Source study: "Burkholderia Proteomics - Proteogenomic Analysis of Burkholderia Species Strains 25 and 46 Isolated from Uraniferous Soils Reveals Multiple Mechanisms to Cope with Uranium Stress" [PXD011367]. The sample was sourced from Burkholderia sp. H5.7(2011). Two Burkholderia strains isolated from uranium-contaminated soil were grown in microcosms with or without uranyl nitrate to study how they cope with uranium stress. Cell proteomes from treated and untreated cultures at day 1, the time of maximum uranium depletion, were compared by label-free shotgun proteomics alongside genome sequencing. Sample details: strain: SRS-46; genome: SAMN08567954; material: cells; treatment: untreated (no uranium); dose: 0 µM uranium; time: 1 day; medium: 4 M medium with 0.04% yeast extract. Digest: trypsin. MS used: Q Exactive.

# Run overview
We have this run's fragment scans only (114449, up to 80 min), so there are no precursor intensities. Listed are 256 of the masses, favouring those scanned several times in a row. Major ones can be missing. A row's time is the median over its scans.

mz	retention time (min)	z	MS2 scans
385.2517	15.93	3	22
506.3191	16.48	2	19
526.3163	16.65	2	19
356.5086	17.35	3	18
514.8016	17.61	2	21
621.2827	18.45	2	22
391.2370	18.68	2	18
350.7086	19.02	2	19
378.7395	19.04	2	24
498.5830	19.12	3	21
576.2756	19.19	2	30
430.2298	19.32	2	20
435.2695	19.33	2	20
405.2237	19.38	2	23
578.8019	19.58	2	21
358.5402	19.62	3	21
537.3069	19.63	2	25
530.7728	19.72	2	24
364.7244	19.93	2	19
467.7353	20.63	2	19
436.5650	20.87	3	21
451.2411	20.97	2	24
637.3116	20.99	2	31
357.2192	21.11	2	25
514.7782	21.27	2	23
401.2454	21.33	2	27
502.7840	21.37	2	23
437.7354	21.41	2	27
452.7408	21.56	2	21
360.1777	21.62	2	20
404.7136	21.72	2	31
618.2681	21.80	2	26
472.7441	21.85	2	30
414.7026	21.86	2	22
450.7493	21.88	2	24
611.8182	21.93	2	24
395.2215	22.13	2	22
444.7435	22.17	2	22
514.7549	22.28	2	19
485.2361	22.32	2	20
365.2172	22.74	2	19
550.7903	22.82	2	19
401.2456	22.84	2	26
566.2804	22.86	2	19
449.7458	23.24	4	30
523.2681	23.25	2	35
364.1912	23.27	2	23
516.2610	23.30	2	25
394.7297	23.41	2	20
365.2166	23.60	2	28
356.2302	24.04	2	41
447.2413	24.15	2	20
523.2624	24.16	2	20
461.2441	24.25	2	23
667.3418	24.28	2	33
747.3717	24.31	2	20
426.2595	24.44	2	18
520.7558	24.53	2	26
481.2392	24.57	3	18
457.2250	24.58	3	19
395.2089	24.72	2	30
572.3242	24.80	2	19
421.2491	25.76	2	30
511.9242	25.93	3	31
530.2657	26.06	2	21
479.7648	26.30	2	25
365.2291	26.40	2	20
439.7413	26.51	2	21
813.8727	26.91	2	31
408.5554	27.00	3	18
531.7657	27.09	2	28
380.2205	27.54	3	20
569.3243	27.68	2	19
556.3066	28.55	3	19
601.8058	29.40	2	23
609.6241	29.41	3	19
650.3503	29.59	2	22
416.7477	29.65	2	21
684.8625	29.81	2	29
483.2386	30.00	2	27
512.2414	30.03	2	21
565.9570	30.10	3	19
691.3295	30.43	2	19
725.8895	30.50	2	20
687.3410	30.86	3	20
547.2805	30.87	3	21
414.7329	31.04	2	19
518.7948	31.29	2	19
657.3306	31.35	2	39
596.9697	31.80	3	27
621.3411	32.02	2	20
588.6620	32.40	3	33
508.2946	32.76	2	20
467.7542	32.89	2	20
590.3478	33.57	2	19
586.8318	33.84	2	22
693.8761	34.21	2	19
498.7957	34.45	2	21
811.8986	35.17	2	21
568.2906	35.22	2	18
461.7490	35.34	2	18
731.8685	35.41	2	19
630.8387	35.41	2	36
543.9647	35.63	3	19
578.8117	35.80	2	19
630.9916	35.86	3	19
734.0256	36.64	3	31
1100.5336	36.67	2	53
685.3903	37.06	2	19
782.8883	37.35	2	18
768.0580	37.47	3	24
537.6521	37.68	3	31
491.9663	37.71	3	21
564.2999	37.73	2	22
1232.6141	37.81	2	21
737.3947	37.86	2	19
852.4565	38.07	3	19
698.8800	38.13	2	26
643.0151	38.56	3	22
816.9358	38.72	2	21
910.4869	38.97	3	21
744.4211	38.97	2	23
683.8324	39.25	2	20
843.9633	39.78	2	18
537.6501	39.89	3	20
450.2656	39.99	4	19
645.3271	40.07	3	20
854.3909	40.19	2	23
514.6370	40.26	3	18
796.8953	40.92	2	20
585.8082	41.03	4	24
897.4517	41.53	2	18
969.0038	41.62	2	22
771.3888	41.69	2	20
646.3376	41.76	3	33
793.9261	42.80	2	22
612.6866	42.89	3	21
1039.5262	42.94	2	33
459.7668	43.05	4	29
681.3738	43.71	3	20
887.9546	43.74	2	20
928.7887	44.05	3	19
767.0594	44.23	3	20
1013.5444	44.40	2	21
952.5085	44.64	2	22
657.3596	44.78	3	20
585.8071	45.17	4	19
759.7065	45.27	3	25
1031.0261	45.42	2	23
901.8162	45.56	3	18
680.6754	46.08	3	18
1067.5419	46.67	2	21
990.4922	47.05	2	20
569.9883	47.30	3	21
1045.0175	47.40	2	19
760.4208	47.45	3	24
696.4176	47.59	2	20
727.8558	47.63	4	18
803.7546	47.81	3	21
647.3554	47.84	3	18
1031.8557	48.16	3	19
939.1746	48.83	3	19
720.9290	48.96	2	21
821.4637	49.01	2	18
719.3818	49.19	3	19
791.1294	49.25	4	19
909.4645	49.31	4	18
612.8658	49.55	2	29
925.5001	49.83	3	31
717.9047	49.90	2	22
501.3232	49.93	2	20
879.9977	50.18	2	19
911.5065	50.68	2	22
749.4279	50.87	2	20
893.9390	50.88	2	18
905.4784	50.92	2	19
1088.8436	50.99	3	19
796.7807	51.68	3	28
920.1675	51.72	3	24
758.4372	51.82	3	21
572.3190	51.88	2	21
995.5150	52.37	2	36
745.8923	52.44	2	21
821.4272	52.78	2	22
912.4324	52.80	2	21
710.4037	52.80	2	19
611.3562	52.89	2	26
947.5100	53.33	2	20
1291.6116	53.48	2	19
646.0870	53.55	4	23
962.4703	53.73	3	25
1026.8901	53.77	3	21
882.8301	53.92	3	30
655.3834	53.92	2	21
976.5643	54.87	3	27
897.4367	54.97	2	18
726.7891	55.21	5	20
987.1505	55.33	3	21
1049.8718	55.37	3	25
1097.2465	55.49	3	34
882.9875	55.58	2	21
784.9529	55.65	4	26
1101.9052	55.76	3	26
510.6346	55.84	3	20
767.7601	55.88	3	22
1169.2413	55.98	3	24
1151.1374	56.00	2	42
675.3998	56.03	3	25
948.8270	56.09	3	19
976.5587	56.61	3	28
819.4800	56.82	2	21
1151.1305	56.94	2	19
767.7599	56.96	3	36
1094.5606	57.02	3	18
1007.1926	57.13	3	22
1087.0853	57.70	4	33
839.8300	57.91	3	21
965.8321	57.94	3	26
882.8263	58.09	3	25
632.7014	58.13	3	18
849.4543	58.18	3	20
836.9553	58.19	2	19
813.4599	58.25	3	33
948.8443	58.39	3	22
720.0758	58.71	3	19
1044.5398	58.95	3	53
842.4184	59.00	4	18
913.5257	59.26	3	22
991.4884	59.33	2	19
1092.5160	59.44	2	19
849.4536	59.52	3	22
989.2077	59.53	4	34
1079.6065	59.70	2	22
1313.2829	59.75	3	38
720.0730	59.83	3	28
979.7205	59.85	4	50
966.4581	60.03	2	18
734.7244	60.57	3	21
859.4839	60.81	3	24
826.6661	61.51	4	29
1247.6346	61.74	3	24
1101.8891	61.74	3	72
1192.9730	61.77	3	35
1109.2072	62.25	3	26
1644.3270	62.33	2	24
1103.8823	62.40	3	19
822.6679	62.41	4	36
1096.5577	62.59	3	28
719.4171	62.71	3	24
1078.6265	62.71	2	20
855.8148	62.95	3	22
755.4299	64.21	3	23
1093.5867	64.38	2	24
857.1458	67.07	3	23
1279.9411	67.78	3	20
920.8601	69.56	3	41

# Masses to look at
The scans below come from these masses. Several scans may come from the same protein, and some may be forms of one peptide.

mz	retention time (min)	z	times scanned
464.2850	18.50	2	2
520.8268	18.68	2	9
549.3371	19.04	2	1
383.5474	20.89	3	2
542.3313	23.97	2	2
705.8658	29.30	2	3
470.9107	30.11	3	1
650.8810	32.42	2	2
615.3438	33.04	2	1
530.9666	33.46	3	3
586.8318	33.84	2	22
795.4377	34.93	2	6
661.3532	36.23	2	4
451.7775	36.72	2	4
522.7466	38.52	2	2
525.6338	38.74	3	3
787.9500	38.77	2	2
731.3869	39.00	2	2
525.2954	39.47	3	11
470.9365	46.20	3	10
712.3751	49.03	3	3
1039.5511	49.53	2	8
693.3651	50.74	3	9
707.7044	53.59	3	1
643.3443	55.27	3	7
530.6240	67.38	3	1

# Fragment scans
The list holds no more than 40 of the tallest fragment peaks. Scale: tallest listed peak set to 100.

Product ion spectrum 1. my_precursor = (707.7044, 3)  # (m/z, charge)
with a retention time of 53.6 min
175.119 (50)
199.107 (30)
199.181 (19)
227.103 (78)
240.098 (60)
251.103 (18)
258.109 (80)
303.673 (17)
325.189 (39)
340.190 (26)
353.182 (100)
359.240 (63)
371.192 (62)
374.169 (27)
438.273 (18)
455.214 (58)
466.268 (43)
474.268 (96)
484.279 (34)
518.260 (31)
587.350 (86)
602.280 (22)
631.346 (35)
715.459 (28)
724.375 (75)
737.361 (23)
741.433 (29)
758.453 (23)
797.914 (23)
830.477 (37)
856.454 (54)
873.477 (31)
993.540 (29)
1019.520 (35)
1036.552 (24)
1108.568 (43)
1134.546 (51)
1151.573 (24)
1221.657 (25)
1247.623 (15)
Peaks accounted for: 353.182 -> b3-H2O; 474.268 -> y4; 587.350 -> y5; 258.109 -> b2; 227.103 -> internal PE; 359.240 -> y3; 371.192 -> b3; 240.098 -> b2-H2O; 455.214 -> internal PEID; 856.454 -> y7-NH3; 1134.546 -> y9-NH3; 175.119 -> y1; 466.268 -> b4-H2O; 1019.520 -> y8-NH3; 631.346 -> b5; 484.279 -> b4; 873.477 -> y7; 199.107 -> internal PE-CO; 741.433 -> y6-NH3; 374.169 -> internal FPE; 1036.552 -> y8; 1151.573 -> y9; 737.361 -> y12-NH3 2+; 758.453 -> y6; 1247.623 -> y10-NH3
Candidate: EQIIFPEIDYDK(+43.01)IDALR (85%)
Source protein: Large ribosomal subunit protein uL5 (rplE, A0A118N580, Burkholderia ubonensis)

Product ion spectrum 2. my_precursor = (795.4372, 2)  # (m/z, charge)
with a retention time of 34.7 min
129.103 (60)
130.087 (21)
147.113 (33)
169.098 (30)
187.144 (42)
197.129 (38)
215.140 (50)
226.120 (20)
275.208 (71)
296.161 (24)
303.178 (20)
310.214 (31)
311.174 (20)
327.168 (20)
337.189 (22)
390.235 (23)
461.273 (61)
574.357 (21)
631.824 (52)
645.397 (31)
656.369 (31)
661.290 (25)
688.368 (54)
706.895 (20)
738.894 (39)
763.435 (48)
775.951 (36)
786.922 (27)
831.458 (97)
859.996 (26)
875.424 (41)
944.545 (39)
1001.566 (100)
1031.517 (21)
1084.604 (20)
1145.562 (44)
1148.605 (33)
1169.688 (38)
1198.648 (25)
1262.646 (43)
Peaks accounted for: 1001.566 -> y10; 831.458 -> y8; 275.208 -> y2; 461.273 -> y4; 129.103 -> y1-H2O; 688.368 -> y13 2+; 631.824 -> y12 2+; 215.140 -> b2; 763.435 -> parent-CH4SO 2+; 1262.646 -> y12; 187.144 -> a2; 944.545 -> y9; 738.894 -> y14 2+; 197.129 -> b2-H2O; 147.113 -> y1; 1148.605 -> y11; 310.214 -> b3-H2O; 656.369 -> y13-CH4SO 2+; 645.397 -> y6; 786.922 -> parent-NH3 2+; 1198.648 -> y12-CH4SO; 390.235 -> y3; 130.087 -> y1-NH3; 574.357 -> y5; 1084.604 -> y11-CH4SO; 706.895 -> y14-CH4SO 2+
Candidate: ITLNM(+15.99)GLGEAIADKK (99%)
Source protein: Large ribosomal subunit protein uL5 (rplE, A0A118N580, Burkholderia ubonensis)

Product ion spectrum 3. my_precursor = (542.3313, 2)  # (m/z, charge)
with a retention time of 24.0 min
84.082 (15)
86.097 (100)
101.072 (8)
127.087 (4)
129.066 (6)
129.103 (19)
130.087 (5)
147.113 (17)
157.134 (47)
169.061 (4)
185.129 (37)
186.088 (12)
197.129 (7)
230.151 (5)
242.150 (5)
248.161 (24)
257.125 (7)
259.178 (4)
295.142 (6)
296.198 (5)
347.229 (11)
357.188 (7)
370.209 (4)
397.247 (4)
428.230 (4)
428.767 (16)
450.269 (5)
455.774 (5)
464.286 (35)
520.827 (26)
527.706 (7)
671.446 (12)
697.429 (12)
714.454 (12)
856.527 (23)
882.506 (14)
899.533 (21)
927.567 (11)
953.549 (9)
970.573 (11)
Peaks accounted for: 86.097 -> L/I immonium; 157.134 -> a2; 185.129 -> b2; 248.161 -> y2; 899.533 -> y8; 129.103 -> y1-H2O; 147.113 -> y1; 84.082 -> K-NH3 immonium; 882.506 -> y8-NH3; 714.454 -> y6; 697.429 -> y6-NH3; 186.088 -> internal GQ; 970.573 -> y9; 347.229 -> y3; 953.549 -> y9-NH3; 101.072 -> Q immonium; 357.188 -> internal GQK(+43.01); 257.125 -> internal AGQ; 197.129 -> internal PV; 129.066 -> internal AG; 296.198 -> internal PVV; 130.087 -> y1-NH3; 450.269 -> y8 2+; 242.150 -> b3; 230.151 -> y2-H2O; 370.209 -> b4; 397.247 -> internal PVVT
Candidate: IAGQK(+43.01)PVVTK (80%)
Source protein: Large ribosomal subunit protein uL5 (rplE, A0A118N580, Burkholderia ubonensis), if the peptide is right

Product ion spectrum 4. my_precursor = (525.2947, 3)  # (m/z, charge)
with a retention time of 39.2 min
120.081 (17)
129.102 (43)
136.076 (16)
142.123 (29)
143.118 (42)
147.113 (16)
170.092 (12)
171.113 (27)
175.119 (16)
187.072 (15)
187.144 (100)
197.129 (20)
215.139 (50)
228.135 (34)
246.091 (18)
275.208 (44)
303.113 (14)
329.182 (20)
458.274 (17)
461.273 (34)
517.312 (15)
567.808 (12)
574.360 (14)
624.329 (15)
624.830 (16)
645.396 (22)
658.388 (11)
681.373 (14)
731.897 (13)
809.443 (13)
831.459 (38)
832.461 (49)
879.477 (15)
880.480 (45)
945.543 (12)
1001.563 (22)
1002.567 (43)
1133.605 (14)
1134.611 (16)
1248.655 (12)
Relative to scan 2, this peptide measures about 16.00 Da lighter. Recurring here: scan 2's b2, y1, y2, y4, y5, y6, y8 and y10.
Peaks accounted for: 187.144 -> a2; 215.139 -> b2; 275.208 -> y2; 129.102 -> y1-H2O; 831.459 -> y8; 461.273 -> y4; 228.135 -> internal GLG; 645.396 -> y6; 1001.563 -> y10; 329.182 -> internal TLN; 197.129 -> b2-H2O; 147.113 -> y1; 303.113 -> internal NMG; 574.360 -> y5
Candidate: ITLNMGLGEAIADKK (99%)
Source protein: Large ribosomal subunit protein uL5 (rplE, A0A118N580, Burkholderia ubonensis)

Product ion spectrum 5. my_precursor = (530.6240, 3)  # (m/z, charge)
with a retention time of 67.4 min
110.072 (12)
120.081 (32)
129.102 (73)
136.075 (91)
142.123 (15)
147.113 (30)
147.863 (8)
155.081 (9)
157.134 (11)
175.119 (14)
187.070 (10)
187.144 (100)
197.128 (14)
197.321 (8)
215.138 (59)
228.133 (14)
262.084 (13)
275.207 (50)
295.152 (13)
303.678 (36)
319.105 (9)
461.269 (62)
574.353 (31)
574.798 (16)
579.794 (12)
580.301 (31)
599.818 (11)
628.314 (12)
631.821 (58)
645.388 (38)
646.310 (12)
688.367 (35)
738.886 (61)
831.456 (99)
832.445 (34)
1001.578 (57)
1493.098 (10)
Same neutral mass as scan 2, at another charge, but 33 min later. Recurring here: scan 2's y4, y5, y6, y8, y10, y12 2+, y13 2+ and y14 2+.
Peaks accounted for: 187.144 -> a2; 831.456 -> y8; 129.102 -> y1-H2O; 461.269 -> y4; 738.886 -> y14 2+; 215.138 -> b2; 631.821 -> y12 2+; 1001.578 -> y10; 275.207 -> y2; 645.388 -> y6; 688.367 -> y13 2+; 574.353 -> y5; 147.113 -> y1; 574.798 -> y11 2+; 228.133 -> internal LN; 197.128 -> b2-H2O; 262.084 -> internal NM(+15.99); 646.310 -> b6; 628.314 -> b6-H2O; 599.818 -> y12-CH4SO 2+; 187.070 -> internal GE; 319.105 -> internal NM(+15.99)G
Candidate: ITLNM(+15.99)GLGEAIADKK (99%)
Source protein: Large ribosomal subunit protein uL5 (rplE, A0A118N580, Burkholderia ubonensis)

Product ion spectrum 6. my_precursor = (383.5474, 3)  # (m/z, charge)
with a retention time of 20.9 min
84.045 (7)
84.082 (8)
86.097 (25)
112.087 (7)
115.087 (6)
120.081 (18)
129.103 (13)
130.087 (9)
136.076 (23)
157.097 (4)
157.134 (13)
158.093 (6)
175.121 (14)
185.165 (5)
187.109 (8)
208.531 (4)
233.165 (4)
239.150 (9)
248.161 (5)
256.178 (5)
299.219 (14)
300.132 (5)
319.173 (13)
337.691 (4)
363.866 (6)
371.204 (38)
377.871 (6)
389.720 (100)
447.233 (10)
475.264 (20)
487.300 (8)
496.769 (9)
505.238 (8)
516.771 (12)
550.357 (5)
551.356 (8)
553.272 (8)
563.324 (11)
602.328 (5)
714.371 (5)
Peaks accounted for: 389.720 -> y7 2+; 371.204 -> b3; 475.264 -> y5; 120.081 -> F immonium; 175.121 -> y1; 319.173 -> y3; 129.103 -> internal GV-CO; 516.771 -> y9-NH3 2+; 447.233 -> y8 2+; 239.150 -> b2-NH3; 187.109 -> internal VS; 112.087 -> R-NH3 immonium; 158.093 -> y1-NH3; 377.871 -> parent-NH3 3+; 256.178 -> b2; 714.371 -> b6-NH3; 157.097 -> internal GV; 337.691 -> b5 2+
Candidate: VRDFRGVSGR (99%)
Source protein: Large ribosomal subunit protein uL5 (rplE, A0A118N580, Burkholderia ubonensis)

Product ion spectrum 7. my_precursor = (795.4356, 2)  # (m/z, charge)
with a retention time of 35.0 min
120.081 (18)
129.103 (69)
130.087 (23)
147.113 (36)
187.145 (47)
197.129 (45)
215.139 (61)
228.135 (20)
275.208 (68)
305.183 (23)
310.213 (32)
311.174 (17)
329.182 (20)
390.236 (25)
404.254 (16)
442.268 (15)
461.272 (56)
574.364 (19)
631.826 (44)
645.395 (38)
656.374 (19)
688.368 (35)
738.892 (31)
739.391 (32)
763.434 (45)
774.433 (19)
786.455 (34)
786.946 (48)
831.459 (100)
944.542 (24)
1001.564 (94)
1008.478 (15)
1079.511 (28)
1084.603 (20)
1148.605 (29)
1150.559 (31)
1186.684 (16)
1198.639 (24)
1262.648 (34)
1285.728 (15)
The same precursor as scan 2 and at about the same time. The peaks in common include that scan's y8, y9, y10, y11, y12, y12 2+, y13 2+ and y14 2+.
Peaks accounted for: 831.459 -> y8; 1001.564 -> y10; 129.103 -> y1-H2O; 275.208 -> y2; 215.139 -> b2; 461.272 -> y4; 187.145 -> a2; 763.434 -> parent-CH4SO 2+; 197.129 -> b2-H2O; 631.826 -> y12 2+; 645.395 -> y6; 147.113 -> y1; 688.368 -> y13 2+; 1262.648 -> y12; 310.213 -> b3-H2O; 739.391 -> y14 2+ isotope; 738.892 -> y14 2+; 1148.605 -> y11; 390.236 -> y3; 944.542 -> y9; 1198.639 -> y12-CH4SO; 130.087 -> y1-NH3; 1084.603 -> y11-CH4SO; 228.135 -> internal LN; 329.182 -> internal TLN; 774.433 -> y7; 311.174 -> internal TLN-H2O; 442.268 -> b4
Candidate: ITLNM(+15.99)GLGEAIADKK (99%)
Source protein: Large ribosomal subunit protein uL5 (rplE, A0A118N580, Burkholderia ubonensis)

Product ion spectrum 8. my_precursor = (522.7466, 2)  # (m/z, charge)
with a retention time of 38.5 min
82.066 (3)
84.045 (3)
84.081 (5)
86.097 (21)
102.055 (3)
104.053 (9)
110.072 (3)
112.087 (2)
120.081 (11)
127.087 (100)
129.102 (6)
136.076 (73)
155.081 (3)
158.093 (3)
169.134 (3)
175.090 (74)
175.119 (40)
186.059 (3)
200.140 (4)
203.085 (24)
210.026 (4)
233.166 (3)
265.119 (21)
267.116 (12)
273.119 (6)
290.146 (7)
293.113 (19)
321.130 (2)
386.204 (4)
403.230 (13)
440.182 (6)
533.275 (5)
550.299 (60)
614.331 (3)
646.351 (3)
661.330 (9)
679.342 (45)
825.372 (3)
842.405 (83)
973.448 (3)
Peaks accounted for: 842.405 -> y6; 175.090 -> a2; 136.076 -> Y immonium; 550.299 -> y4; 679.342 -> y5; 175.119 -> y1; 203.085 -> b2; 86.097 -> L/I immonium; 265.119 -> internal YE-CO; 293.113 -> internal YE; 403.230 -> y3; 120.081 -> F immonium; 104.053 -> M immonium; 661.330 -> y5-H2O; 290.146 -> y2; 273.119 -> y2-NH3; 440.182 -> internal YEF; 533.275 -> y4-NH3; 386.204 -> y3-NH3; 973.448 -> y7; 158.093 -> y1-NH3; 102.055 -> E immonium; 825.372 -> y6-NH3; 84.045 -> E-H2O immonium; 112.087 -> R-NH3 immonium
Candidate: AMYEFLDR (99%)
Source protein: Large ribosomal subunit protein uL5 (rplE, A0A118N580, Burkholderia ubonensis)

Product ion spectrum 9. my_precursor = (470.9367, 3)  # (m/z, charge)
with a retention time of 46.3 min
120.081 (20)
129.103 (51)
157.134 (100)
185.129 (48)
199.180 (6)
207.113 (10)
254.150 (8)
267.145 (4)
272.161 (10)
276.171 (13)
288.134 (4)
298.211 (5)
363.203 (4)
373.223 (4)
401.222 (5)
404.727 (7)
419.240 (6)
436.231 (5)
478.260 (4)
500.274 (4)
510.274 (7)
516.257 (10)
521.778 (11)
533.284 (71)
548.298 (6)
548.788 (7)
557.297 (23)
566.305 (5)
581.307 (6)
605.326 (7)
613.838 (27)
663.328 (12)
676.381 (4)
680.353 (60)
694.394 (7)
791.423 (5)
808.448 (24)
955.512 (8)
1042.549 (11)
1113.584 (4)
Peaks accounted for: 157.134 -> a2; 533.284 -> y4; 680.353 -> y5; 185.129 -> b2; 613.838 -> y10 2+; 808.448 -> y6; 557.297 -> y9 2+; 120.081 -> F immonium; 276.171 -> internal FK; 663.328 -> y5-NH3; 1042.549 -> y8; 521.778 -> y8 2+; 272.161 -> internal LAS; 516.257 -> y4-NH3; 955.512 -> y7; 254.150 -> internal LAS-H2O; 605.326 -> y10-NH3 2+; 548.788 -> y9-NH3 2+; 404.727 -> y6 2+; 510.274 -> internal SFKF; 548.298 -> internal FPFR; 436.231 -> y3; 791.423 -> y6-NH3; 298.211 -> b3; 478.260 -> y7 2+; 1113.584 -> y9; 363.203 -> internal SFK; 267.145 -> y4 2+; 373.223 -> internal KFP
Candidate: ALLASFKFPFRN (99%)
Source protein: Large ribosomal subunit protein uL5 (rplE, A0A118N580, Burkholderia ubonensis)

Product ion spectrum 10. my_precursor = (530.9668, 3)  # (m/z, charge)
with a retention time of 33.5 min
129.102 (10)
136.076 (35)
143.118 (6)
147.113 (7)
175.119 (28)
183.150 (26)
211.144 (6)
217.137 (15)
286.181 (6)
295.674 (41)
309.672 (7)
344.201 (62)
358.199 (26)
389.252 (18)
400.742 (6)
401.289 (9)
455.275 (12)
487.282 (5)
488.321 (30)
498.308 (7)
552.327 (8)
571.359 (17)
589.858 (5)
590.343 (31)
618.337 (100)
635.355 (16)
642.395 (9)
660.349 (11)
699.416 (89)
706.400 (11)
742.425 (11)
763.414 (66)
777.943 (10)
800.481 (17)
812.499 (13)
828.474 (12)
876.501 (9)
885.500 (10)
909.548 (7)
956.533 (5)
Peaks accounted for: 618.337 -> b5; 699.416 -> y7-CH4SO; 763.414 -> y7; 136.076 -> Y immonium; 590.343 -> a5; 488.321 -> y4; 175.119 -> y1; 183.150 -> internal PI-CO; 358.199 -> b6 2+; 389.252 -> y3; 800.481 -> a7; 571.359 -> y5-CH4SO; 635.355 -> y5; 812.499 -> y8-CH4SO; 455.275 -> b4; 828.474 -> b7; 706.400 -> y6; 885.500 -> b8; 876.501 -> y8; 642.395 -> y6-CH4SO; 909.548 -> y9-CH4SO; 309.672 -> b5 2+; 211.144 -> internal PI; 956.533 -> b9; 487.282 -> y9 2+
Candidate: IRQGYPIGAM(+15.99)VTLR (99%)
Source protein: Large ribosomal subunit protein uL5 (rplE, A0A118N580, Burkholderia ubonensis)

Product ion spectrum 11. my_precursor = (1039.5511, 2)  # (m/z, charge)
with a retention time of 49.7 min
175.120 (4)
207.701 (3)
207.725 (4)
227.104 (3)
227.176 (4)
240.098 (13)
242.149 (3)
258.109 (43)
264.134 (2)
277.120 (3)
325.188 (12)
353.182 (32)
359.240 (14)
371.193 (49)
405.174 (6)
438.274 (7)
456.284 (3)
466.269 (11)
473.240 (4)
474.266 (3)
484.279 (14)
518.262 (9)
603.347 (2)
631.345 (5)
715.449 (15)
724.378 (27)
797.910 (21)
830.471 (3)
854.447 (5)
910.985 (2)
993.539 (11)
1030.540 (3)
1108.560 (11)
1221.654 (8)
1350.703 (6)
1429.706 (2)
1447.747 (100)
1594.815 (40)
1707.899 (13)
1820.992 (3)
Against scan 1, the neutral mass is about 43.00 Da lighter. Shared peaks include scan 1's b2, b3, b4, b5, y1, y3 and y4. Shifted by that mass: scan 1's y6 to 715.449, y7 to 830.471, y8 to 993.539, y9 to 1108.560.
Peaks accounted for: 1447.747 -> y12; 371.193 -> b3; 258.109 -> b2; 1594.815 -> y13; 353.182 -> b3-H2O; 724.378 -> y12 2+; 797.910 -> y13 2+; 715.449 -> y6; 484.279 -> b4; 359.240 -> y3; 1707.899 -> y14; 240.098 -> b2-H2O; 993.539 -> y8; 466.269 -> b4-H2O; 1108.560 -> y9; 1221.654 -> y10; 1350.703 -> y11; 854.447 -> y14 2+; 631.345 -> b5; 175.120 -> y1; 227.176 -> internal II; 474.266 -> y4; 227.104 -> internal PE; 830.471 -> y7; 456.284 -> a4; 1820.992 -> y15; 242.149 -> internal QI; 1030.540 -> parent-H2O 2+; 910.985 -> y15 2+; 603.347 -> a5
Candidate: EQIIFPEIDYDKIDALR (99%)
Source protein: Large ribosomal subunit protein uL5 (rplE, A0A118N580, Burkholderia ubonensis)

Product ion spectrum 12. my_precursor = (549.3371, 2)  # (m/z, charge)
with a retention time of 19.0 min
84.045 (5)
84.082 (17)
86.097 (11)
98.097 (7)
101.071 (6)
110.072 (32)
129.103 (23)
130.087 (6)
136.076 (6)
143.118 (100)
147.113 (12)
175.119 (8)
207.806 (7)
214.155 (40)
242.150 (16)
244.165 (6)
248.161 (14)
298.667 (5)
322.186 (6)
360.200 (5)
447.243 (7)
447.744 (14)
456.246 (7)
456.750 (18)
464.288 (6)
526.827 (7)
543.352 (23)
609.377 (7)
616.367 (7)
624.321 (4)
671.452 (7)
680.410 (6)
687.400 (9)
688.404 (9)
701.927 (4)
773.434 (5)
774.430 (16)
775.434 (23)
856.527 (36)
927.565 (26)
Peaks accounted for: 143.118 -> a1; 214.155 -> a2; 856.527 -> y8; 927.565 -> y9; 543.352 -> y5; 129.103 -> y1-H2O; 84.082 -> K-NH3 immonium; 242.150 -> b2; 248.161 -> y2; 147.113 -> y1; 86.097 -> L/I immonium; 671.452 -> y6; 464.288 -> y9 2+; 130.087 -> y1-NH3; 101.071 -> Q immonium; 84.045 -> Q-NH3 immonium
Candidate: (+57.02)-IAGQKPVVTK (80%)
Source protein: Large ribosomal subunit protein uL5 (rplE, A0A118N580, Burkholderia ubonensis), if the peptide is right

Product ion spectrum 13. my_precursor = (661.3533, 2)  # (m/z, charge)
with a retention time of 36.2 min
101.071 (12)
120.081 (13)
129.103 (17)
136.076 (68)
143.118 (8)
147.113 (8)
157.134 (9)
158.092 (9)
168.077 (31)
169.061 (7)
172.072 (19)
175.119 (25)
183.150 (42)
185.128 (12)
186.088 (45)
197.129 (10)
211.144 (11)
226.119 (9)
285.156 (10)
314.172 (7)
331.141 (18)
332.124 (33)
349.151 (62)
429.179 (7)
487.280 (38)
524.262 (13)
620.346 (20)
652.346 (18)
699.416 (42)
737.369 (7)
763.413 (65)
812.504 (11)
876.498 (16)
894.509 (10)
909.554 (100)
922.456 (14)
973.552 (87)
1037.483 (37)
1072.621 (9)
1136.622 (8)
Against scan 10, the neutral mass is about 269.19 Da lighter. The peaks in common include scan 10's y1, y7, y8 and y9 2+. Shifted by that mass: that scan's b4 to 186.088 (b2 here), b5 to 349.151 (b3 here).
Peaks accounted for: 909.554 -> y9-CH4SO; 973.552 -> y9; 136.076 -> Y immonium; 763.413 -> y7; 349.151 -> b3; 186.088 -> b2; 183.150 -> internal PI-CO; 699.416 -> y7-CH4SO; 487.280 -> y9 2+; 332.124 -> b3-NH3; 168.077 -> b2-H2O; 175.119 -> y1; 652.346 -> parent-H2O 2+; 331.141 -> b3-H2O; 876.498 -> y8; 101.071 -> a1; 812.504 -> y8-CH4SO; 211.144 -> internal PI; 158.092 -> a2; 1072.621 -> y10-CH4SO; 1136.622 -> y10; 429.179 -> b4-NH3; 169.061 -> b2-NH3
Candidate: QGYPIGAM(+15.99)VTLR (90%)
Source protein: Large ribosomal subunit protein uL5 (rplE, A0A118N580, Burkholderia ubonensis)

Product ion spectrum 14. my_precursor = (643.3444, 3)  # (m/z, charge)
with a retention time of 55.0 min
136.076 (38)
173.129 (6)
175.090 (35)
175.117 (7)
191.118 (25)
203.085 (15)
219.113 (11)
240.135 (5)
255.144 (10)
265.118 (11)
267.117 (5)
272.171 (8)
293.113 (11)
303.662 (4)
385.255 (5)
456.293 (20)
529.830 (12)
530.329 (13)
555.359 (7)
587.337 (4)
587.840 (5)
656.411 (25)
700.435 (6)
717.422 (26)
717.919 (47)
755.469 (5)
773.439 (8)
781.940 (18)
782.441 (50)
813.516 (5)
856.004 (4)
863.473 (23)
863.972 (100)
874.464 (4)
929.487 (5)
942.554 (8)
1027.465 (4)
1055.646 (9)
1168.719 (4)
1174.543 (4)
Peaks accounted for: 136.076 -> Y immonium; 175.090 -> a2; 717.422 -> y12 2+; 656.411 -> y6; 863.473 -> y14 2+; 456.293 -> y4; 781.940 -> y13 2+; 203.085 -> b2; 530.329 -> y9 2+ isotope; 529.830 -> y9 2+; 265.118 -> internal YE-CO; 293.113 -> internal YE; 255.144 -> y2-NH3; 773.439 -> y13-NH3 2+; 272.171 -> y2; 555.359 -> y5; 175.117 -> y1; 755.469 -> y7; 587.840 -> y10 2+ isotope; 385.255 -> y3; 587.337 -> y10 2+
Candidate: AMYEFLDRFVTVALPR (99%)
Source protein: Large ribosomal subunit protein uL5 (rplE, A0A118N580, Burkholderia ubonensis)
Probable co-eluting peptide: AFEGVEKLIELNLQVVK (3+, m/z 643.71): 219.113 -> b2; 700.435 -> y6; 813.516 -> y7; 874.464 -> b8; 1055.646 -> y9

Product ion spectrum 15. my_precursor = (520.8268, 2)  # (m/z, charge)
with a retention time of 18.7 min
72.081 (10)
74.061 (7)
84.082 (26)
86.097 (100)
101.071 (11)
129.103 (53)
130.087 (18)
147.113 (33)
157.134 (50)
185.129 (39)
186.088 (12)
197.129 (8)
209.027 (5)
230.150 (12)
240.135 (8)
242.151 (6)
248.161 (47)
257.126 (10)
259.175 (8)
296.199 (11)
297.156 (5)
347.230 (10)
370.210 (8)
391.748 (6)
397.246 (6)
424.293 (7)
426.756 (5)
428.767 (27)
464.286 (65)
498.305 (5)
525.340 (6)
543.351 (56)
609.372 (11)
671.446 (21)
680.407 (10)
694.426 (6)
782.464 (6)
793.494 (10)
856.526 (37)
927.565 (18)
Peaks accounted for: 86.097 -> L/I immonium; 464.286 -> y9 2+; 543.351 -> y5; 129.103 -> y1-H2O; 157.134 -> a2; 248.161 -> y2; 185.129 -> b2; 856.526 -> y8; 147.113 -> y1; 428.767 -> y8 2+; 84.082 -> K-NH3 immonium; 671.446 -> y6; 927.565 -> y9; 130.087 -> y1-NH3; 230.150 -> y2-H2O; 186.088 -> internal GQ; 296.199 -> internal PVV; 101.071 -> Q immonium; 793.494 -> b8; 347.230 -> y3; 257.126 -> internal AGQ; 72.081 -> V immonium; 197.129 -> internal PV; 370.210 -> b4; 424.293 -> internal KPVV; 74.061 -> T immonium; 694.426 -> b7; 397.246 -> internal PVVT; 525.340 -> y5-H2O; 242.151 -> b3; 498.305 -> b5
Candidate: IAGQKPVVTK (99%)
Source protein: Large ribosomal subunit protein uL5 (rplE, A0A118N580, Burkholderia ubonensis)

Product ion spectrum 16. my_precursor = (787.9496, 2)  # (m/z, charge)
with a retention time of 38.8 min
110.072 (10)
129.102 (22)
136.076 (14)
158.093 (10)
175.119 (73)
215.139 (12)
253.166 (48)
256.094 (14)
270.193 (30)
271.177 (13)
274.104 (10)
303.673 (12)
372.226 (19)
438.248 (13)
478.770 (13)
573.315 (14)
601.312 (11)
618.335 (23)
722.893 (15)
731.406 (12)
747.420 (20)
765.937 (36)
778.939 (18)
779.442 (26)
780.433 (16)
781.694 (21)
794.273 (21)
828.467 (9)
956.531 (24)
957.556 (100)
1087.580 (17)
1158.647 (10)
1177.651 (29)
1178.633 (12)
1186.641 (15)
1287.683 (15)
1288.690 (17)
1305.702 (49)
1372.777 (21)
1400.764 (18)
Against scan 10, this peptide measures about 15.99 Da lighter. Recurring here: scan 10's b5, b7, b9 and y1. Shifted by that mass: scan 10's y7 to 747.420.
Peaks accounted for: 957.556 -> y9; 175.119 -> y1; 1305.702 -> y12; 253.166 -> b2-NH3; 270.193 -> b2; 1177.651 -> y11; 779.442 -> parent-H2O 2+ isotope; 956.531 -> b9; 618.335 -> b5; 1372.777 -> a13; 747.420 -> y7; 372.226 -> y3-NH3; 778.939 -> parent-H2O 2+; 1400.764 -> b13; 1288.690 -> b12 isotope; 1087.580 -> b10; 722.893 -> y13-NH3 2+; 1287.683 -> b12; 1186.641 -> b11; 136.076 -> Y immonium; 438.248 -> b4-NH3; 271.177 -> y2-NH3; 478.770 -> b9 2+; 731.406 -> y13 2+; 215.139 -> internal TL; 601.312 -> b5-NH3; 158.093 -> y1-NH3; 1158.647 -> a11; 828.467 -> b7
Candidate: IRQGYPIGAMVTLR (99%)
Source protein: Large ribosomal subunit protein uL5 (rplE, A0A118N580, Burkholderia ubonensis)

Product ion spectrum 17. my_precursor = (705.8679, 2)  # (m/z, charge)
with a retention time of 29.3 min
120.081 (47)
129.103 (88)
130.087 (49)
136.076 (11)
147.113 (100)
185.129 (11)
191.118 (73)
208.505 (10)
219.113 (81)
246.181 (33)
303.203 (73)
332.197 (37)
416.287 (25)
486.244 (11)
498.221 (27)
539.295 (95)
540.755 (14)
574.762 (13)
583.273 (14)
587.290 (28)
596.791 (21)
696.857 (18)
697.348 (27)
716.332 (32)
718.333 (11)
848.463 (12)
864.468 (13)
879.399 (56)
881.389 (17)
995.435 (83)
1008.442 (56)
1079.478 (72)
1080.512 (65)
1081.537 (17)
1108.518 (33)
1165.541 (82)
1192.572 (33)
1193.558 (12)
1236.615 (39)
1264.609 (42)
Peaks accounted for: 147.113 -> y1; 539.295 -> y10 2+; 129.103 -> y1-H2O; 995.435 -> b9; 1165.541 -> b11; 219.113 -> b2; 191.118 -> a2; 303.203 -> y3; 130.087 -> y1-NH3; 120.081 -> F immonium; 1264.609 -> b12; 1236.615 -> a12; 1108.518 -> b10; 246.181 -> y2; 498.221 -> b9 2+; 697.348 -> parent-NH3 2+; 416.287 -> y4; 696.857 -> parent-H2O 2+; 881.389 -> b8; 583.273 -> b11 2+; 574.762 -> b11-NH3 2+; 136.076 -> Y immonium; 718.333 -> b7
Candidate: AFDGRGNYNIGVK (90%)
Source protein: Large ribosomal subunit protein uL5 (rplE, A0A118N580, Burkholderia ubonensis)

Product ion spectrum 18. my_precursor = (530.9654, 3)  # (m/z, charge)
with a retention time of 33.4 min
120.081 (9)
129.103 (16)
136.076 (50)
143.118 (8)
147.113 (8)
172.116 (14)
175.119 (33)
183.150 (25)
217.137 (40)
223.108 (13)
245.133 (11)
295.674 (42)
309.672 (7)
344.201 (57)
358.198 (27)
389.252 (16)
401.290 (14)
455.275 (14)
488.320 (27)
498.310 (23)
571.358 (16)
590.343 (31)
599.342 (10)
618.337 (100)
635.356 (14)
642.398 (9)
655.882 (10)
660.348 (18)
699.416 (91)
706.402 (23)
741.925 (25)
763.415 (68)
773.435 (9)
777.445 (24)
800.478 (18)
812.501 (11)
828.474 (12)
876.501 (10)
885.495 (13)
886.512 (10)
The same precursor as scan 10 and at about the same time. Shared peaks include scan 10's b7, b8, y1, y3, y4, y5, y7 and y8.
Peaks accounted for: 618.337 -> b5; 699.416 -> y7-CH4SO; 763.415 -> y7; 136.076 -> Y immonium; 175.119 -> y1; 590.343 -> a5; 358.198 -> b6 2+; 488.320 -> y4; 800.478 -> a7; 389.252 -> y3; 571.358 -> y5-CH4SO; 635.356 -> y5; 455.275 -> b4; 885.495 -> b8; 828.474 -> b7; 812.501 -> y8-CH4SO; 876.501 -> y8; 642.398 -> y6-CH4SO; 309.672 -> b5 2+
Candidate: IRQGYPIGAM(+15.99)VTLR (99%)
Source protein: Large ribosomal subunit protein uL5 (rplE, A0A118N580, Burkholderia ubonensis)

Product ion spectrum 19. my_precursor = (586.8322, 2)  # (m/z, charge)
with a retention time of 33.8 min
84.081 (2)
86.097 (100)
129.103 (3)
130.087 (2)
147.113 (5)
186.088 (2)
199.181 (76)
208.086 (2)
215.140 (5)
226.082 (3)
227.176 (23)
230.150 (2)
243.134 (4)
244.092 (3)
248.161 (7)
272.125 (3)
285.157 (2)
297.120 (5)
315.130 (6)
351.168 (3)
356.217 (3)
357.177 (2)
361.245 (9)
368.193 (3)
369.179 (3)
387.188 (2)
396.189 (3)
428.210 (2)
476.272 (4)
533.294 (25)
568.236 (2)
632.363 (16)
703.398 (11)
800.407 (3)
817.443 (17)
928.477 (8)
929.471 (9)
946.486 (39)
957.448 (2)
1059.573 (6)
Peaks accounted for: 86.097 -> L/I immonium; 199.181 -> a2; 946.486 -> y9; 533.294 -> y5; 227.176 -> b2; 817.443 -> y8; 632.363 -> y6; 703.398 -> y7; 361.245 -> y3; 928.477 -> y9-H2O; 248.161 -> y2; 1059.573 -> y10; 315.130 -> internal ENA; 147.113 -> y1; 297.120 -> internal ENA-H2O; 215.140 -> internal LT; 243.134 -> internal IE; 476.272 -> y4; 129.103 -> y1-H2O; 226.082 -> internal EN-H2O; 356.217 -> b3; 272.125 -> internal VGD; 244.092 -> internal EN; 84.081 -> K-NH3 immonium; 387.188 -> internal GDLT; 130.087 -> y1-NH3; 230.150 -> y2-H2O; 285.157 -> internal NAV; 357.177 -> internal IEN; 186.088 -> internal NA
Candidate: IIENAVGDLTK (99%)
Source protein: Large ribosomal subunit protein uL5 (rplE, A0A118N580, Burkholderia ubonensis)

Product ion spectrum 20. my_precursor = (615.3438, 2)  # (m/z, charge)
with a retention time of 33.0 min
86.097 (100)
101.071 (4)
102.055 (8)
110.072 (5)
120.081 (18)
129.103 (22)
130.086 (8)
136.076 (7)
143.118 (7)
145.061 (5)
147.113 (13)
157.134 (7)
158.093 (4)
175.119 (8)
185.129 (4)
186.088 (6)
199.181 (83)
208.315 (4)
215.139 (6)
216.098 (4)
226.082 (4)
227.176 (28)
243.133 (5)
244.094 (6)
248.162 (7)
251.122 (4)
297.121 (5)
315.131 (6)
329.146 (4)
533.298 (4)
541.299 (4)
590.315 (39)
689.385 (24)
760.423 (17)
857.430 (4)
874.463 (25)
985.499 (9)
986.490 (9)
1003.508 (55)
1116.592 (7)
Relative to scan 19, the neutral mass is about 57.02 Da heavier. Recurring here: scan 19's b2, y1 and y2. Shifted by that mass: scan 19's y4 to 533.298, y5 to 590.315, y6 to 689.385, y7 to 760.423, y8 to 874.463.
Peaks accounted for: 86.097 -> L/I immonium; 199.181 -> a2; 1003.508 -> y9; 590.315 -> y5; 227.176 -> b2; 874.463 -> y8; 689.385 -> y6; 129.103 -> y1-H2O; 760.423 -> y7; 147.113 -> y1; 986.490 -> y9-NH3; 985.499 -> y9-H2O; 102.055 -> E immonium; 130.086 -> y1-NH3; 248.162 -> y2; 1116.592 -> y10; 186.088 -> internal NA; 315.131 -> internal ENA; 215.139 -> internal LT; 244.094 -> internal EN; 243.133 -> internal IE; 297.121 -> internal ENA-H2O; 533.298 -> y4; 329.146 -> internal VGD(+57.02); 216.098 -> internal EN-CO; 226.082 -> internal EN-H2O; 158.093 -> internal NA-CO; 541.299 -> b5
Candidate: IIENAVGD(+57.02)LTK (75%)
Source protein: Large ribosomal subunit protein uL5 (rplE, A0A118N580, Burkholderia ubonensis), if the peptide is right

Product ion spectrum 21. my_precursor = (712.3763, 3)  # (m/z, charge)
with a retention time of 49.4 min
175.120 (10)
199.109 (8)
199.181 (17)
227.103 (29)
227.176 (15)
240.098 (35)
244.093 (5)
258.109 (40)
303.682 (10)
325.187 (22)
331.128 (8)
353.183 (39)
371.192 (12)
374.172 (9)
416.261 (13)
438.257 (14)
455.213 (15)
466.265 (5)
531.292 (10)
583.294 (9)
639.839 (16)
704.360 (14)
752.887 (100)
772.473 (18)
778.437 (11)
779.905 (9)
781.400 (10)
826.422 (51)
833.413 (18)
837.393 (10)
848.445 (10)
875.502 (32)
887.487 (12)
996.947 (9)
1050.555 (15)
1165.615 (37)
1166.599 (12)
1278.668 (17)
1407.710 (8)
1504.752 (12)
Peaks accounted for: nothing assigned
Candidate: no peptide assigned

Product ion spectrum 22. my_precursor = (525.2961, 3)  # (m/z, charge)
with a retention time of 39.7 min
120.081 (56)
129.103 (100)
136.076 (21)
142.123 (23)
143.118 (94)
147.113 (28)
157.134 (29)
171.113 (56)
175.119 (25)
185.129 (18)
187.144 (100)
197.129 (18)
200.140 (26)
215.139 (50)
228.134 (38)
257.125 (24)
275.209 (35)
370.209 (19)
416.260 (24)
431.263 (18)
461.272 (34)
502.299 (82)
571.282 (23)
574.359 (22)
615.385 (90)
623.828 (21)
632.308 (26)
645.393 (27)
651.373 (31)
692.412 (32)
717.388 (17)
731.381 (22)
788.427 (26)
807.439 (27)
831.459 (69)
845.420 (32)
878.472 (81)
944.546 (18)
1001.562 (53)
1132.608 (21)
Same precursor as scan 4 and at about the same time. Recurring here: scan 4's b2, y1, y2, y4, y5, y6, y8 and y10.
Peaks accounted for: 129.103 -> y1-H2O; 187.144 -> a2; 831.459 -> y8; 1001.562 -> y10; 215.139 -> b2; 228.134 -> internal GLG; 275.209 -> y2; 461.272 -> y4; 147.113 -> y1; 645.393 -> y6; 574.359 -> y5; 1132.608 -> y11; 623.828 -> y12 2+; 197.129 -> b2-H2O; 944.546 -> y9
Candidate: ITLNMGLGEAIADKK (99%)
Source protein: Large ribosomal subunit protein uL5 (rplE, A0A118N580, Burkholderia ubonensis)
Probable co-eluting peptide: AVADYIAGLR (2+, m/z 524.79): 171.113 -> b2; 175.119 -> y1; 416.260 -> y4; 692.412 -> y6; 807.439 -> y7; 878.472 -> y8

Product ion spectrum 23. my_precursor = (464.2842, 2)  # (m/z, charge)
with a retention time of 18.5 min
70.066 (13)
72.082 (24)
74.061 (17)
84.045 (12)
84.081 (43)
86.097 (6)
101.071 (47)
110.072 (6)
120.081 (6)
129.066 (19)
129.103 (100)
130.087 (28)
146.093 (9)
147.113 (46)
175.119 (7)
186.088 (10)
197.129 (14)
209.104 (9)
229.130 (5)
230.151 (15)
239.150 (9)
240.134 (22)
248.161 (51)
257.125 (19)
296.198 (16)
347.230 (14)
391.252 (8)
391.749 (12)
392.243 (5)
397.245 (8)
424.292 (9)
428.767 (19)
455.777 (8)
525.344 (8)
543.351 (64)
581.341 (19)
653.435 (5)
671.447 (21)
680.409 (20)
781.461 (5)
Compared with scan 15, the neutral mass is about 113.09 Da lighter. Recurring here: scan 15's y1, y2, y3, y5, y6 and y8 2+. Moved by the same mass: scan 15's b3 to 129.066 (b2 here), b4 to 257.125 (b3 here), b7 to 581.341 (b6 here), b8 to 680.409 (b7 here).
Peaks accounted for: 129.103 -> y1-H2O; 543.351 -> y5; 248.161 -> y2; 101.071 -> a2; 147.113 -> y1; 84.081 -> K-NH3 immonium; 130.087 -> y1-NH3; 72.082 -> V immonium; 671.447 -> y6; 680.409 -> b7; 257.125 -> b3; 581.341 -> b6; 129.066 -> b2; 428.767 -> y8 2+; 74.061 -> T immonium; 296.198 -> internal PVV; 230.151 -> y2-H2O; 197.129 -> internal PV; 347.230 -> y3; 70.066 -> P immonium; 84.045 -> Q-NH3 immonium; 186.088 -> internal GQ; 424.292 -> internal KPVV; 455.777 -> parent-NH3 2+; 391.252 -> y7-H2O 2+; 397.245 -> internal PVVT; 525.344 -> y5-H2O; 781.461 -> b8; 229.130 -> a3; 653.435 -> y6-H2O
Candidate: AGQKPVVTK (99%)
Source protein: Large ribosomal subunit protein uL5 (rplE, A0A118N580, Burkholderia ubonensis)

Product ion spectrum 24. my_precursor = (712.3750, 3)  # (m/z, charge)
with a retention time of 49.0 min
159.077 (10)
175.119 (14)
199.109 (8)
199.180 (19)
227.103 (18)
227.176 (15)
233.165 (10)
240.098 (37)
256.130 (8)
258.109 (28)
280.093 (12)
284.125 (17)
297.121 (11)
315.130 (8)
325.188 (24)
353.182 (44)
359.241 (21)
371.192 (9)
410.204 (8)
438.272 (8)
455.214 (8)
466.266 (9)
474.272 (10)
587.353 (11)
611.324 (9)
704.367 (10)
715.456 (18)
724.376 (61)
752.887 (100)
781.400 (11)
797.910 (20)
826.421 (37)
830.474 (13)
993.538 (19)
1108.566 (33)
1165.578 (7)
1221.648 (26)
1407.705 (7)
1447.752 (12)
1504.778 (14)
Compared with scan 11, this peptide measures about 57.02 Da heavier. Recurring here: that scan's b3, y1, y3, y4, y7, y8, y9 and y10. Shifted by that mass, divided by the ion's charge: scan 11's y11 to 1407.705, y12 to 1504.778, y12 2+ to 752.887, y13 2+ to 826.421.
Peaks accounted for: 752.887 -> y12 2+; 353.182 -> b3-H2O; 240.098 -> b2-H2O; 826.421 -> y13 2+; 1108.566 -> y9; 258.109 -> b2; 1221.648 -> y10; 359.241 -> y3; 993.538 -> y8; 199.180 -> internal II-CO; 284.125 -> internal PE(+57.02); 227.176 -> internal II; 1504.778 -> y12; 175.119 -> y1; 830.474 -> y7; 587.353 -> y5; 704.367 -> y11 2+; 474.272 -> y4; 371.192 -> b3; 611.324 -> y10 2+; 466.266 -> b4-H2O; 256.130 -> internal PE(+57.02)-CO; 1407.705 -> y11
Candidate: EQIIFPE(+57.02)IDYDKIDALR (90%)
Source protein: Large ribosomal subunit protein uL5 (rplE, A0A118N580, Burkholderia ubonensis)

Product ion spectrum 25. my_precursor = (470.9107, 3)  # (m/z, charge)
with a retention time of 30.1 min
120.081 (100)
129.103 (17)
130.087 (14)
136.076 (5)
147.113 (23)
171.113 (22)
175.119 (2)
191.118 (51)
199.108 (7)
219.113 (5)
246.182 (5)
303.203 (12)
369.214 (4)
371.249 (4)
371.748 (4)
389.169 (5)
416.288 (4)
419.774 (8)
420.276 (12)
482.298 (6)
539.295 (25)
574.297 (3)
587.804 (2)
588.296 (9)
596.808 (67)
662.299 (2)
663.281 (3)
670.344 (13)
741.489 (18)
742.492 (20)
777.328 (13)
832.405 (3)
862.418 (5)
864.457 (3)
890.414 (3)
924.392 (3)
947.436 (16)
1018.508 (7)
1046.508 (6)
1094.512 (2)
Same neutral mass as scan 17, at another charge. The peaks in common include scan 17's b2, y1, y2, y3, y4 and y10 2+.
Peaks accounted for: 120.081 -> F immonium; 596.808 -> y11 2+; 191.118 -> a2; 539.295 -> y10 2+; 147.113 -> y1; 171.113 -> internal IG; 129.103 -> y1-H2O; 130.087 -> y1-NH3; 670.344 -> y12 2+; 303.203 -> y3; 588.296 -> y11-NH3 2+; 246.182 -> y2; 219.113 -> b2; 136.076 -> Y immonium; 416.288 -> y4; 864.457 -> y8; 587.804 -> y11-H2O 2+
Candidate: AFDGRGNYNIGVK (99%)
Source protein: Large ribosomal subunit protein uL5 (rplE, A0A118N580, Burkholderia ubonensis)

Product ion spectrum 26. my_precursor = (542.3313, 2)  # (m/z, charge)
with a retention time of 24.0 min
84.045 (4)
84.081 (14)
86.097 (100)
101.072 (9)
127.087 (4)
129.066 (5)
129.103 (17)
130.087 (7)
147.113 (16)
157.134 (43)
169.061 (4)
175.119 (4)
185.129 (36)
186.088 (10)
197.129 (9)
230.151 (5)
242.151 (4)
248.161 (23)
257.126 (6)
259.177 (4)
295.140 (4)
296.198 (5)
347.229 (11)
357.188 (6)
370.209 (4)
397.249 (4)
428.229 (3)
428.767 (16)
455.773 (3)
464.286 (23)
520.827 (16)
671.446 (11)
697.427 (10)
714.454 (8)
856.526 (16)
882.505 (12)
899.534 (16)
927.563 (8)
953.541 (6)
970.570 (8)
Relative to scan 15, the neutral mass is about 43.01 Da heavier. The peaks in common include scan 15's b2, b3, b4, y1, y2 and y3. Shifted by that mass: scan 15's y6 to 714.454, y8 to 899.534, y9 to 970.570.
Peaks accounted for: 86.097 -> L/I immonium; 157.134 -> a2; 185.129 -> b2; 248.161 -> y2; 129.103 -> y1-H2O; 147.113 -> y1; 899.534 -> y8; 84.081 -> K-NH3 immonium; 882.505 -> y8-NH3; 347.229 -> y3; 697.427 -> y6-NH3; 186.088 -> internal GQ; 101.072 -> Q immonium; 197.129 -> internal PV; 714.454 -> y6; 970.570 -> y9; 130.087 -> y1-NH3; 257.126 -> internal AGQ; 357.188 -> internal GQK(+43.01); 953.541 -> y9-NH3; 296.198 -> internal PVV; 129.066 -> internal AG; 230.151 -> y2-H2O; 242.151 -> b3; 84.045 -> Q-NH3 immonium; 370.209 -> b4; 428.229 -> internal AGQK(+43.01)
Candidate: IAGQK(+43.01)PVVTK (85%)
Source protein: Large ribosomal subunit protein uL5 (rplE, A0A118N580, Burkholderia ubonensis)

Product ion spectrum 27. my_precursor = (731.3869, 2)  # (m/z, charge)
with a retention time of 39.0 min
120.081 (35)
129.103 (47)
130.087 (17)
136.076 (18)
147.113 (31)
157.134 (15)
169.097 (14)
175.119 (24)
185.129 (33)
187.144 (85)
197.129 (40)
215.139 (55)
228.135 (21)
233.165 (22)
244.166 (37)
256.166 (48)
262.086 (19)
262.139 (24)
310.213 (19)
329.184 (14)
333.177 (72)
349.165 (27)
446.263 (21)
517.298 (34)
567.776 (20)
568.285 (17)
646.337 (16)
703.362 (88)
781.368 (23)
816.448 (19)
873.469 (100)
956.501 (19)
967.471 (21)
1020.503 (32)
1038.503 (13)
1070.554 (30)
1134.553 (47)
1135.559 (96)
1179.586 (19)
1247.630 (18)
Relative to scan 5, the neutral mass is about 128.09 Da lighter. The peaks in common include scan 5's b2 and y1. Moved by the same mass: that scan's y4 to 333.177 (y3 here), y5 to 446.263 (y4 here), y6 to 517.298 (y5 here), y8 to 703.362 (y7 here), y10 to 873.469 (y9 here).
Peaks accounted for: 873.469 -> y9; 703.362 -> y7; 187.144 -> a2; 333.177 -> y3; 215.139 -> b2; 256.166 -> internal AIA; 129.103 -> y1-H2O; 1134.553 -> y11; 197.129 -> b2-H2O; 517.298 -> y5; 185.129 -> internal AI; 1020.503 -> y10; 147.113 -> y1; 1070.554 -> y11-CH4SO; 262.139 -> y2; 446.263 -> y4; 228.135 -> internal LN; 567.776 -> y11 2+; 956.501 -> y10-CH4SO; 262.086 -> internal NM(+15.99); 816.448 -> y8; 310.213 -> b3-H2O; 1247.630 -> y12; 130.087 -> y1-NH3; 646.337 -> y6; 157.134 -> internal AI-CO; 329.184 -> internal TLN
Candidate: ITLNM(+15.99)GLGEAIADK (99%)
Source protein: Large ribosomal subunit protein uL5 (rplE, A0A118N580, Burkholderia ubonensis)

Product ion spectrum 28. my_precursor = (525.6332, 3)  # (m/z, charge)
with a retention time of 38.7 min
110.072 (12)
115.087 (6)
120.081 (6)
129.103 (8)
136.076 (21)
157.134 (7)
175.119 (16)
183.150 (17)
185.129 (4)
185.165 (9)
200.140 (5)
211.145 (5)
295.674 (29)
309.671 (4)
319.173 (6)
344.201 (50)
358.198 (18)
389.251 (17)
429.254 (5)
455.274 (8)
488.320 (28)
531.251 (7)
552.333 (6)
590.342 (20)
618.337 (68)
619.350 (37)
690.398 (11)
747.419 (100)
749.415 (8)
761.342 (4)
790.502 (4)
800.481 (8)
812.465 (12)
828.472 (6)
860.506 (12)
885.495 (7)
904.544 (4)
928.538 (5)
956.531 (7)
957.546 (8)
Same neutral mass as scan 16, at another charge and at about the same time. The peaks in common include scan 16's b5, b7, b9, y1 and y7.
Peaks accounted for: 747.419 -> y7; 618.337 -> b5; 488.320 -> y4; 136.076 -> Y immonium; 590.342 -> a5; 358.198 -> b6 2+; 389.251 -> y3; 183.150 -> internal PI-CO; 175.119 -> y1; 860.506 -> y8; 690.398 -> y6; 800.481 -> a7; 455.274 -> b4; 956.531 -> b9; 885.495 -> b8; 828.472 -> b7; 928.538 -> a9; 211.145 -> internal PI; 309.671 -> b5 2+
Candidate: IRQGYPIGAMVTLR (99%)
Source protein: Large ribosomal subunit protein uL5 (rplE, A0A118N580, Burkholderia ubonensis)

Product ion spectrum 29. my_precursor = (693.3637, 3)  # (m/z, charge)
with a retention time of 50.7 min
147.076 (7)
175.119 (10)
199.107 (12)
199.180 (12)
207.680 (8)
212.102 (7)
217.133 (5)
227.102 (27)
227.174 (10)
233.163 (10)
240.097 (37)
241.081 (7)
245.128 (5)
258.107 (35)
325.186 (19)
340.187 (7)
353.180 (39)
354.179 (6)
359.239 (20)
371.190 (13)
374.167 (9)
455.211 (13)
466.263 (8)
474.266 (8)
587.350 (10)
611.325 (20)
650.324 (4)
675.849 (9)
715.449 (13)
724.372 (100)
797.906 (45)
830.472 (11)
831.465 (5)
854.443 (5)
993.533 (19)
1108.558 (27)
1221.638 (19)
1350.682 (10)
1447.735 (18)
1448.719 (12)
The same neutral mass as scan 11, at another charge. Shared peaks include that scan's y8, y9, y10, y11, y12, y12 2+, y13 2+ and y14 2+.
Peaks accounted for: 724.372 -> y12 2+; 797.906 -> y13 2+; 353.180 -> b3-H2O; 240.097 -> b2-H2O; 258.107 -> b2; 1108.558 -> y9; 227.102 -> internal PE; 611.325 -> y10 2+; 359.239 -> y3; 993.533 -> y8; 1221.638 -> y10; 1447.735 -> y12; 455.211 -> internal PEID; 715.449 -> y6; 371.190 -> b3; 199.180 -> internal II-CO; 199.107 -> internal PE-CO; 830.472 -> y7; 1350.682 -> y11; 227.174 -> internal II; 175.119 -> y1; 587.350 -> y5; 374.167 -> internal FPE; 675.849 -> y11 2+; 466.263 -> b4-H2O; 474.266 -> y4; 340.187 -> internal PEI; 241.081 -> b2-NH3; 854.443 -> y14 2+; 217.133 -> internal FP-CO; 245.128 -> internal FP
Candidate: EQIIFPEIDYDKIDALR (99%)
Source protein: Large ribosomal subunit protein uL5 (rplE, A0A118N580, Burkholderia ubonensis)

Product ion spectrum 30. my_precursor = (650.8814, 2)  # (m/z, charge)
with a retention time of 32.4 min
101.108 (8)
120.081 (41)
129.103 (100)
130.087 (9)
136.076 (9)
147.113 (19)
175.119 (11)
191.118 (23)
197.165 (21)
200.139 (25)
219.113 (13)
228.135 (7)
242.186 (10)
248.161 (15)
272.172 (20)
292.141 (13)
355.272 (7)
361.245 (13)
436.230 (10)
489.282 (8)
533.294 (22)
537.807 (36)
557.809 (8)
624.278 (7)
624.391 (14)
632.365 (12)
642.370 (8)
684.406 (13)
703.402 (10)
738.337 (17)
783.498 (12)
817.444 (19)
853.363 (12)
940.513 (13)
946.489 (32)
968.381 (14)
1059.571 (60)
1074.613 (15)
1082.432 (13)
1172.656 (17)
Compared with scan 19, the neutral mass is about 128.10 Da heavier. The peaks in common include that scan's y2, y3, y5, y6, y7, y8, y9 and y10. Shifted by that mass: scan 19's b2 to 355.272 (b3 here).
Peaks accounted for: 129.103 -> y1-H2O; 1059.571 -> y10; 946.489 -> y9; 533.294 -> y5; 147.113 -> y1; 817.444 -> y8; 1172.656 -> y11; 248.161 -> y2; 361.245 -> y3; 940.513 -> b9; 632.365 -> y6; 242.186 -> b2; 703.402 -> y7; 130.087 -> y1-NH3; 642.370 -> parent-NH3 2+; 101.108 -> a1; 355.272 -> b3; 228.135 -> internal AVG
Candidate: KIIENAVGDLTK (99%)
Source protein: Large ribosomal subunit protein uL5 (rplE, A0A118N580, Burkholderia ubonensis)

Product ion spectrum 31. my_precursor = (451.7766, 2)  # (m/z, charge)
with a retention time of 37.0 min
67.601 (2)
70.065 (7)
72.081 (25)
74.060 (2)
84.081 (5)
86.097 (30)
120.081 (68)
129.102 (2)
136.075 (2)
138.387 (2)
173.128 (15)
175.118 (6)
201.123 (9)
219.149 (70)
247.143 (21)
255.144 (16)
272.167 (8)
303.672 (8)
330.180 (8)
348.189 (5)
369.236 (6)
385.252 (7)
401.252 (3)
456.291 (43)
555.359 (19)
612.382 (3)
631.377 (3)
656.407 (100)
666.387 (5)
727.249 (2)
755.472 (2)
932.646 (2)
Relative to scan 14, the neutral mass is about 1025.47 Da lighter. The peaks in common include that scan's y1, y2, y3, y4, y5, y6 and y7.
Peaks accounted for: 656.407 -> y6; 219.149 -> a2; 120.081 -> F immonium; 456.291 -> y4; 86.097 -> L/I immonium; 72.081 -> V immonium; 247.143 -> b2; 555.359 -> y5; 255.144 -> y2-NH3; 173.128 -> internal VT-CO; 201.123 -> internal VT; 272.167 -> y2; 330.180 -> b3-H2O; 70.065 -> P immonium; 385.252 -> y3; 369.236 -> y7-H2O 2+; 175.118 -> y1; 348.189 -> b3; 631.377 -> b6; 755.472 -> y7; 74.060 -> T immonium
Candidate: FVTVALPR (99%)
Source protein: Large ribosomal subunit protein uL5 (rplE, A0A118N580, Burkholderia ubonensis)

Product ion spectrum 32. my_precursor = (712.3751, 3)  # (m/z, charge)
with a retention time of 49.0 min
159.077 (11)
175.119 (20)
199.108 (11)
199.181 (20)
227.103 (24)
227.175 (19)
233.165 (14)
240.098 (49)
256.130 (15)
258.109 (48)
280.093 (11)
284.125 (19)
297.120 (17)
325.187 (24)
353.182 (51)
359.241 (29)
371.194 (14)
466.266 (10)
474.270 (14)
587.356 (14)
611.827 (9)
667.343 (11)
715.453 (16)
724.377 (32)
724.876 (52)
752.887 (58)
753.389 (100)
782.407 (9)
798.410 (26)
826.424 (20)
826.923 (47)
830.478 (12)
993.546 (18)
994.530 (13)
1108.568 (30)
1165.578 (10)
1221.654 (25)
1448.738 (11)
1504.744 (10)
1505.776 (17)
Same precursor as scan 24 and at about the same time. Shared peaks include scan 24's y4, y5, y7, y8, y9, y10, y12 2+ and y13 2+.
Peaks accounted for: 753.389 -> y12 2+ isotope; 752.887 -> y12 2+; 353.182 -> b3-H2O; 240.098 -> b2-H2O; 258.109 -> b2; 1108.568 -> y9; 359.241 -> y3; 1221.654 -> y10; 175.119 -> y1; 826.424 -> y13 2+; 199.181 -> internal II-CO; 227.175 -> internal II; 284.125 -> internal PE(+57.02); 993.546 -> y8; 715.453 -> y6; 256.130 -> internal PE(+57.02)-CO; 371.194 -> b3; 587.356 -> y5; 474.270 -> y4; 994.530 -> y16-H2O 2+; 830.478 -> y7; 466.266 -> b4-H2O
Candidate: EQIIFPE(+57.02)IDYDKIDALR (70%)
Source protein: Large ribosomal subunit protein uL5 (rplE, A0A118N580, Burkholderia ubonensis), if the peptide is right

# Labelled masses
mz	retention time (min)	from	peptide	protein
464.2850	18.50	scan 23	AGQKPVVTK	rplE
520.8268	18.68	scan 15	IAGQKPVVTK	rplE
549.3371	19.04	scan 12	(+57.02)-IAGQKPVVTK (uncertain)	rplE, if the peptide is right
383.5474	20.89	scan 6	VRDFRGVSGR	rplE
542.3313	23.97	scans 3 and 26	IAGQK(+43.01)PVVTK	rplE
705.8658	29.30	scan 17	AFDGRGNYNIGVK	rplE
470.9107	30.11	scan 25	AFDGRGNYNIGVK	rplE
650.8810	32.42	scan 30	KIIENAVGDLTK	rplE
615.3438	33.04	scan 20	IIENAVGD(+57.02)LTK (uncertain)	rplE, if the peptide is right
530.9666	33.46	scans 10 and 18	IRQGYPIGAM(+15.99)VTLR	rplE
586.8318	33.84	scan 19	IIENAVGDLTK	rplE
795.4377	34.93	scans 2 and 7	ITLNM(+15.99)GLGEAIADKK	rplE
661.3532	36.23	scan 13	QGYPIGAM(+15.99)VTLR	rplE
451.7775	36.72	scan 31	FVTVALPR	rplE
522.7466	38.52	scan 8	AMYEFLDR	rplE
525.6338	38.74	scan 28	IRQGYPIGAMVTLR	rplE
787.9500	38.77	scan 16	IRQGYPIGAMVTLR	rplE
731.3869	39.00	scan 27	ITLNM(+15.99)GLGEAIADK	rplE
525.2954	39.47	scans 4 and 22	ITLNMGLGEAIADKK	rplE
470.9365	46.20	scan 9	ALLASFKFPFRN	rplE
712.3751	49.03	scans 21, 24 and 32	EQIIFPE(+57.02)IDYDKIDALR	rplE
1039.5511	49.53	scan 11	EQIIFPEIDYDKIDALR	rplE
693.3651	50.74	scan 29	EQIIFPEIDYDKIDALR	rplE
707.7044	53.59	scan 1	EQIIFPEIDYDK(+43.01)IDALR	rplE
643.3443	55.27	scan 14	AMYEFLDRFVTVALPR	rplE
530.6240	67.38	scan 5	ITLNM(+15.99)GLGEAIADKK	rplE

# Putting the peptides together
- Scans 1, 2, 4, 5, 6, 7, 8, 9, 10, 11, 13, 14, 15, 16, 17, 18, 19, 22, 23, 24, 25, 26, 27, 28, 29, 30 and 31: 15 peptides of Large ribosomal subunit protein uL5 (rplE, A0A118N580, Burkholderia ubonensis). These scans cover residues 34-69, 79-92, 95-150 and 168-179 of its 179 residues. Scans 3, 12, 20 and 32 may belong here too.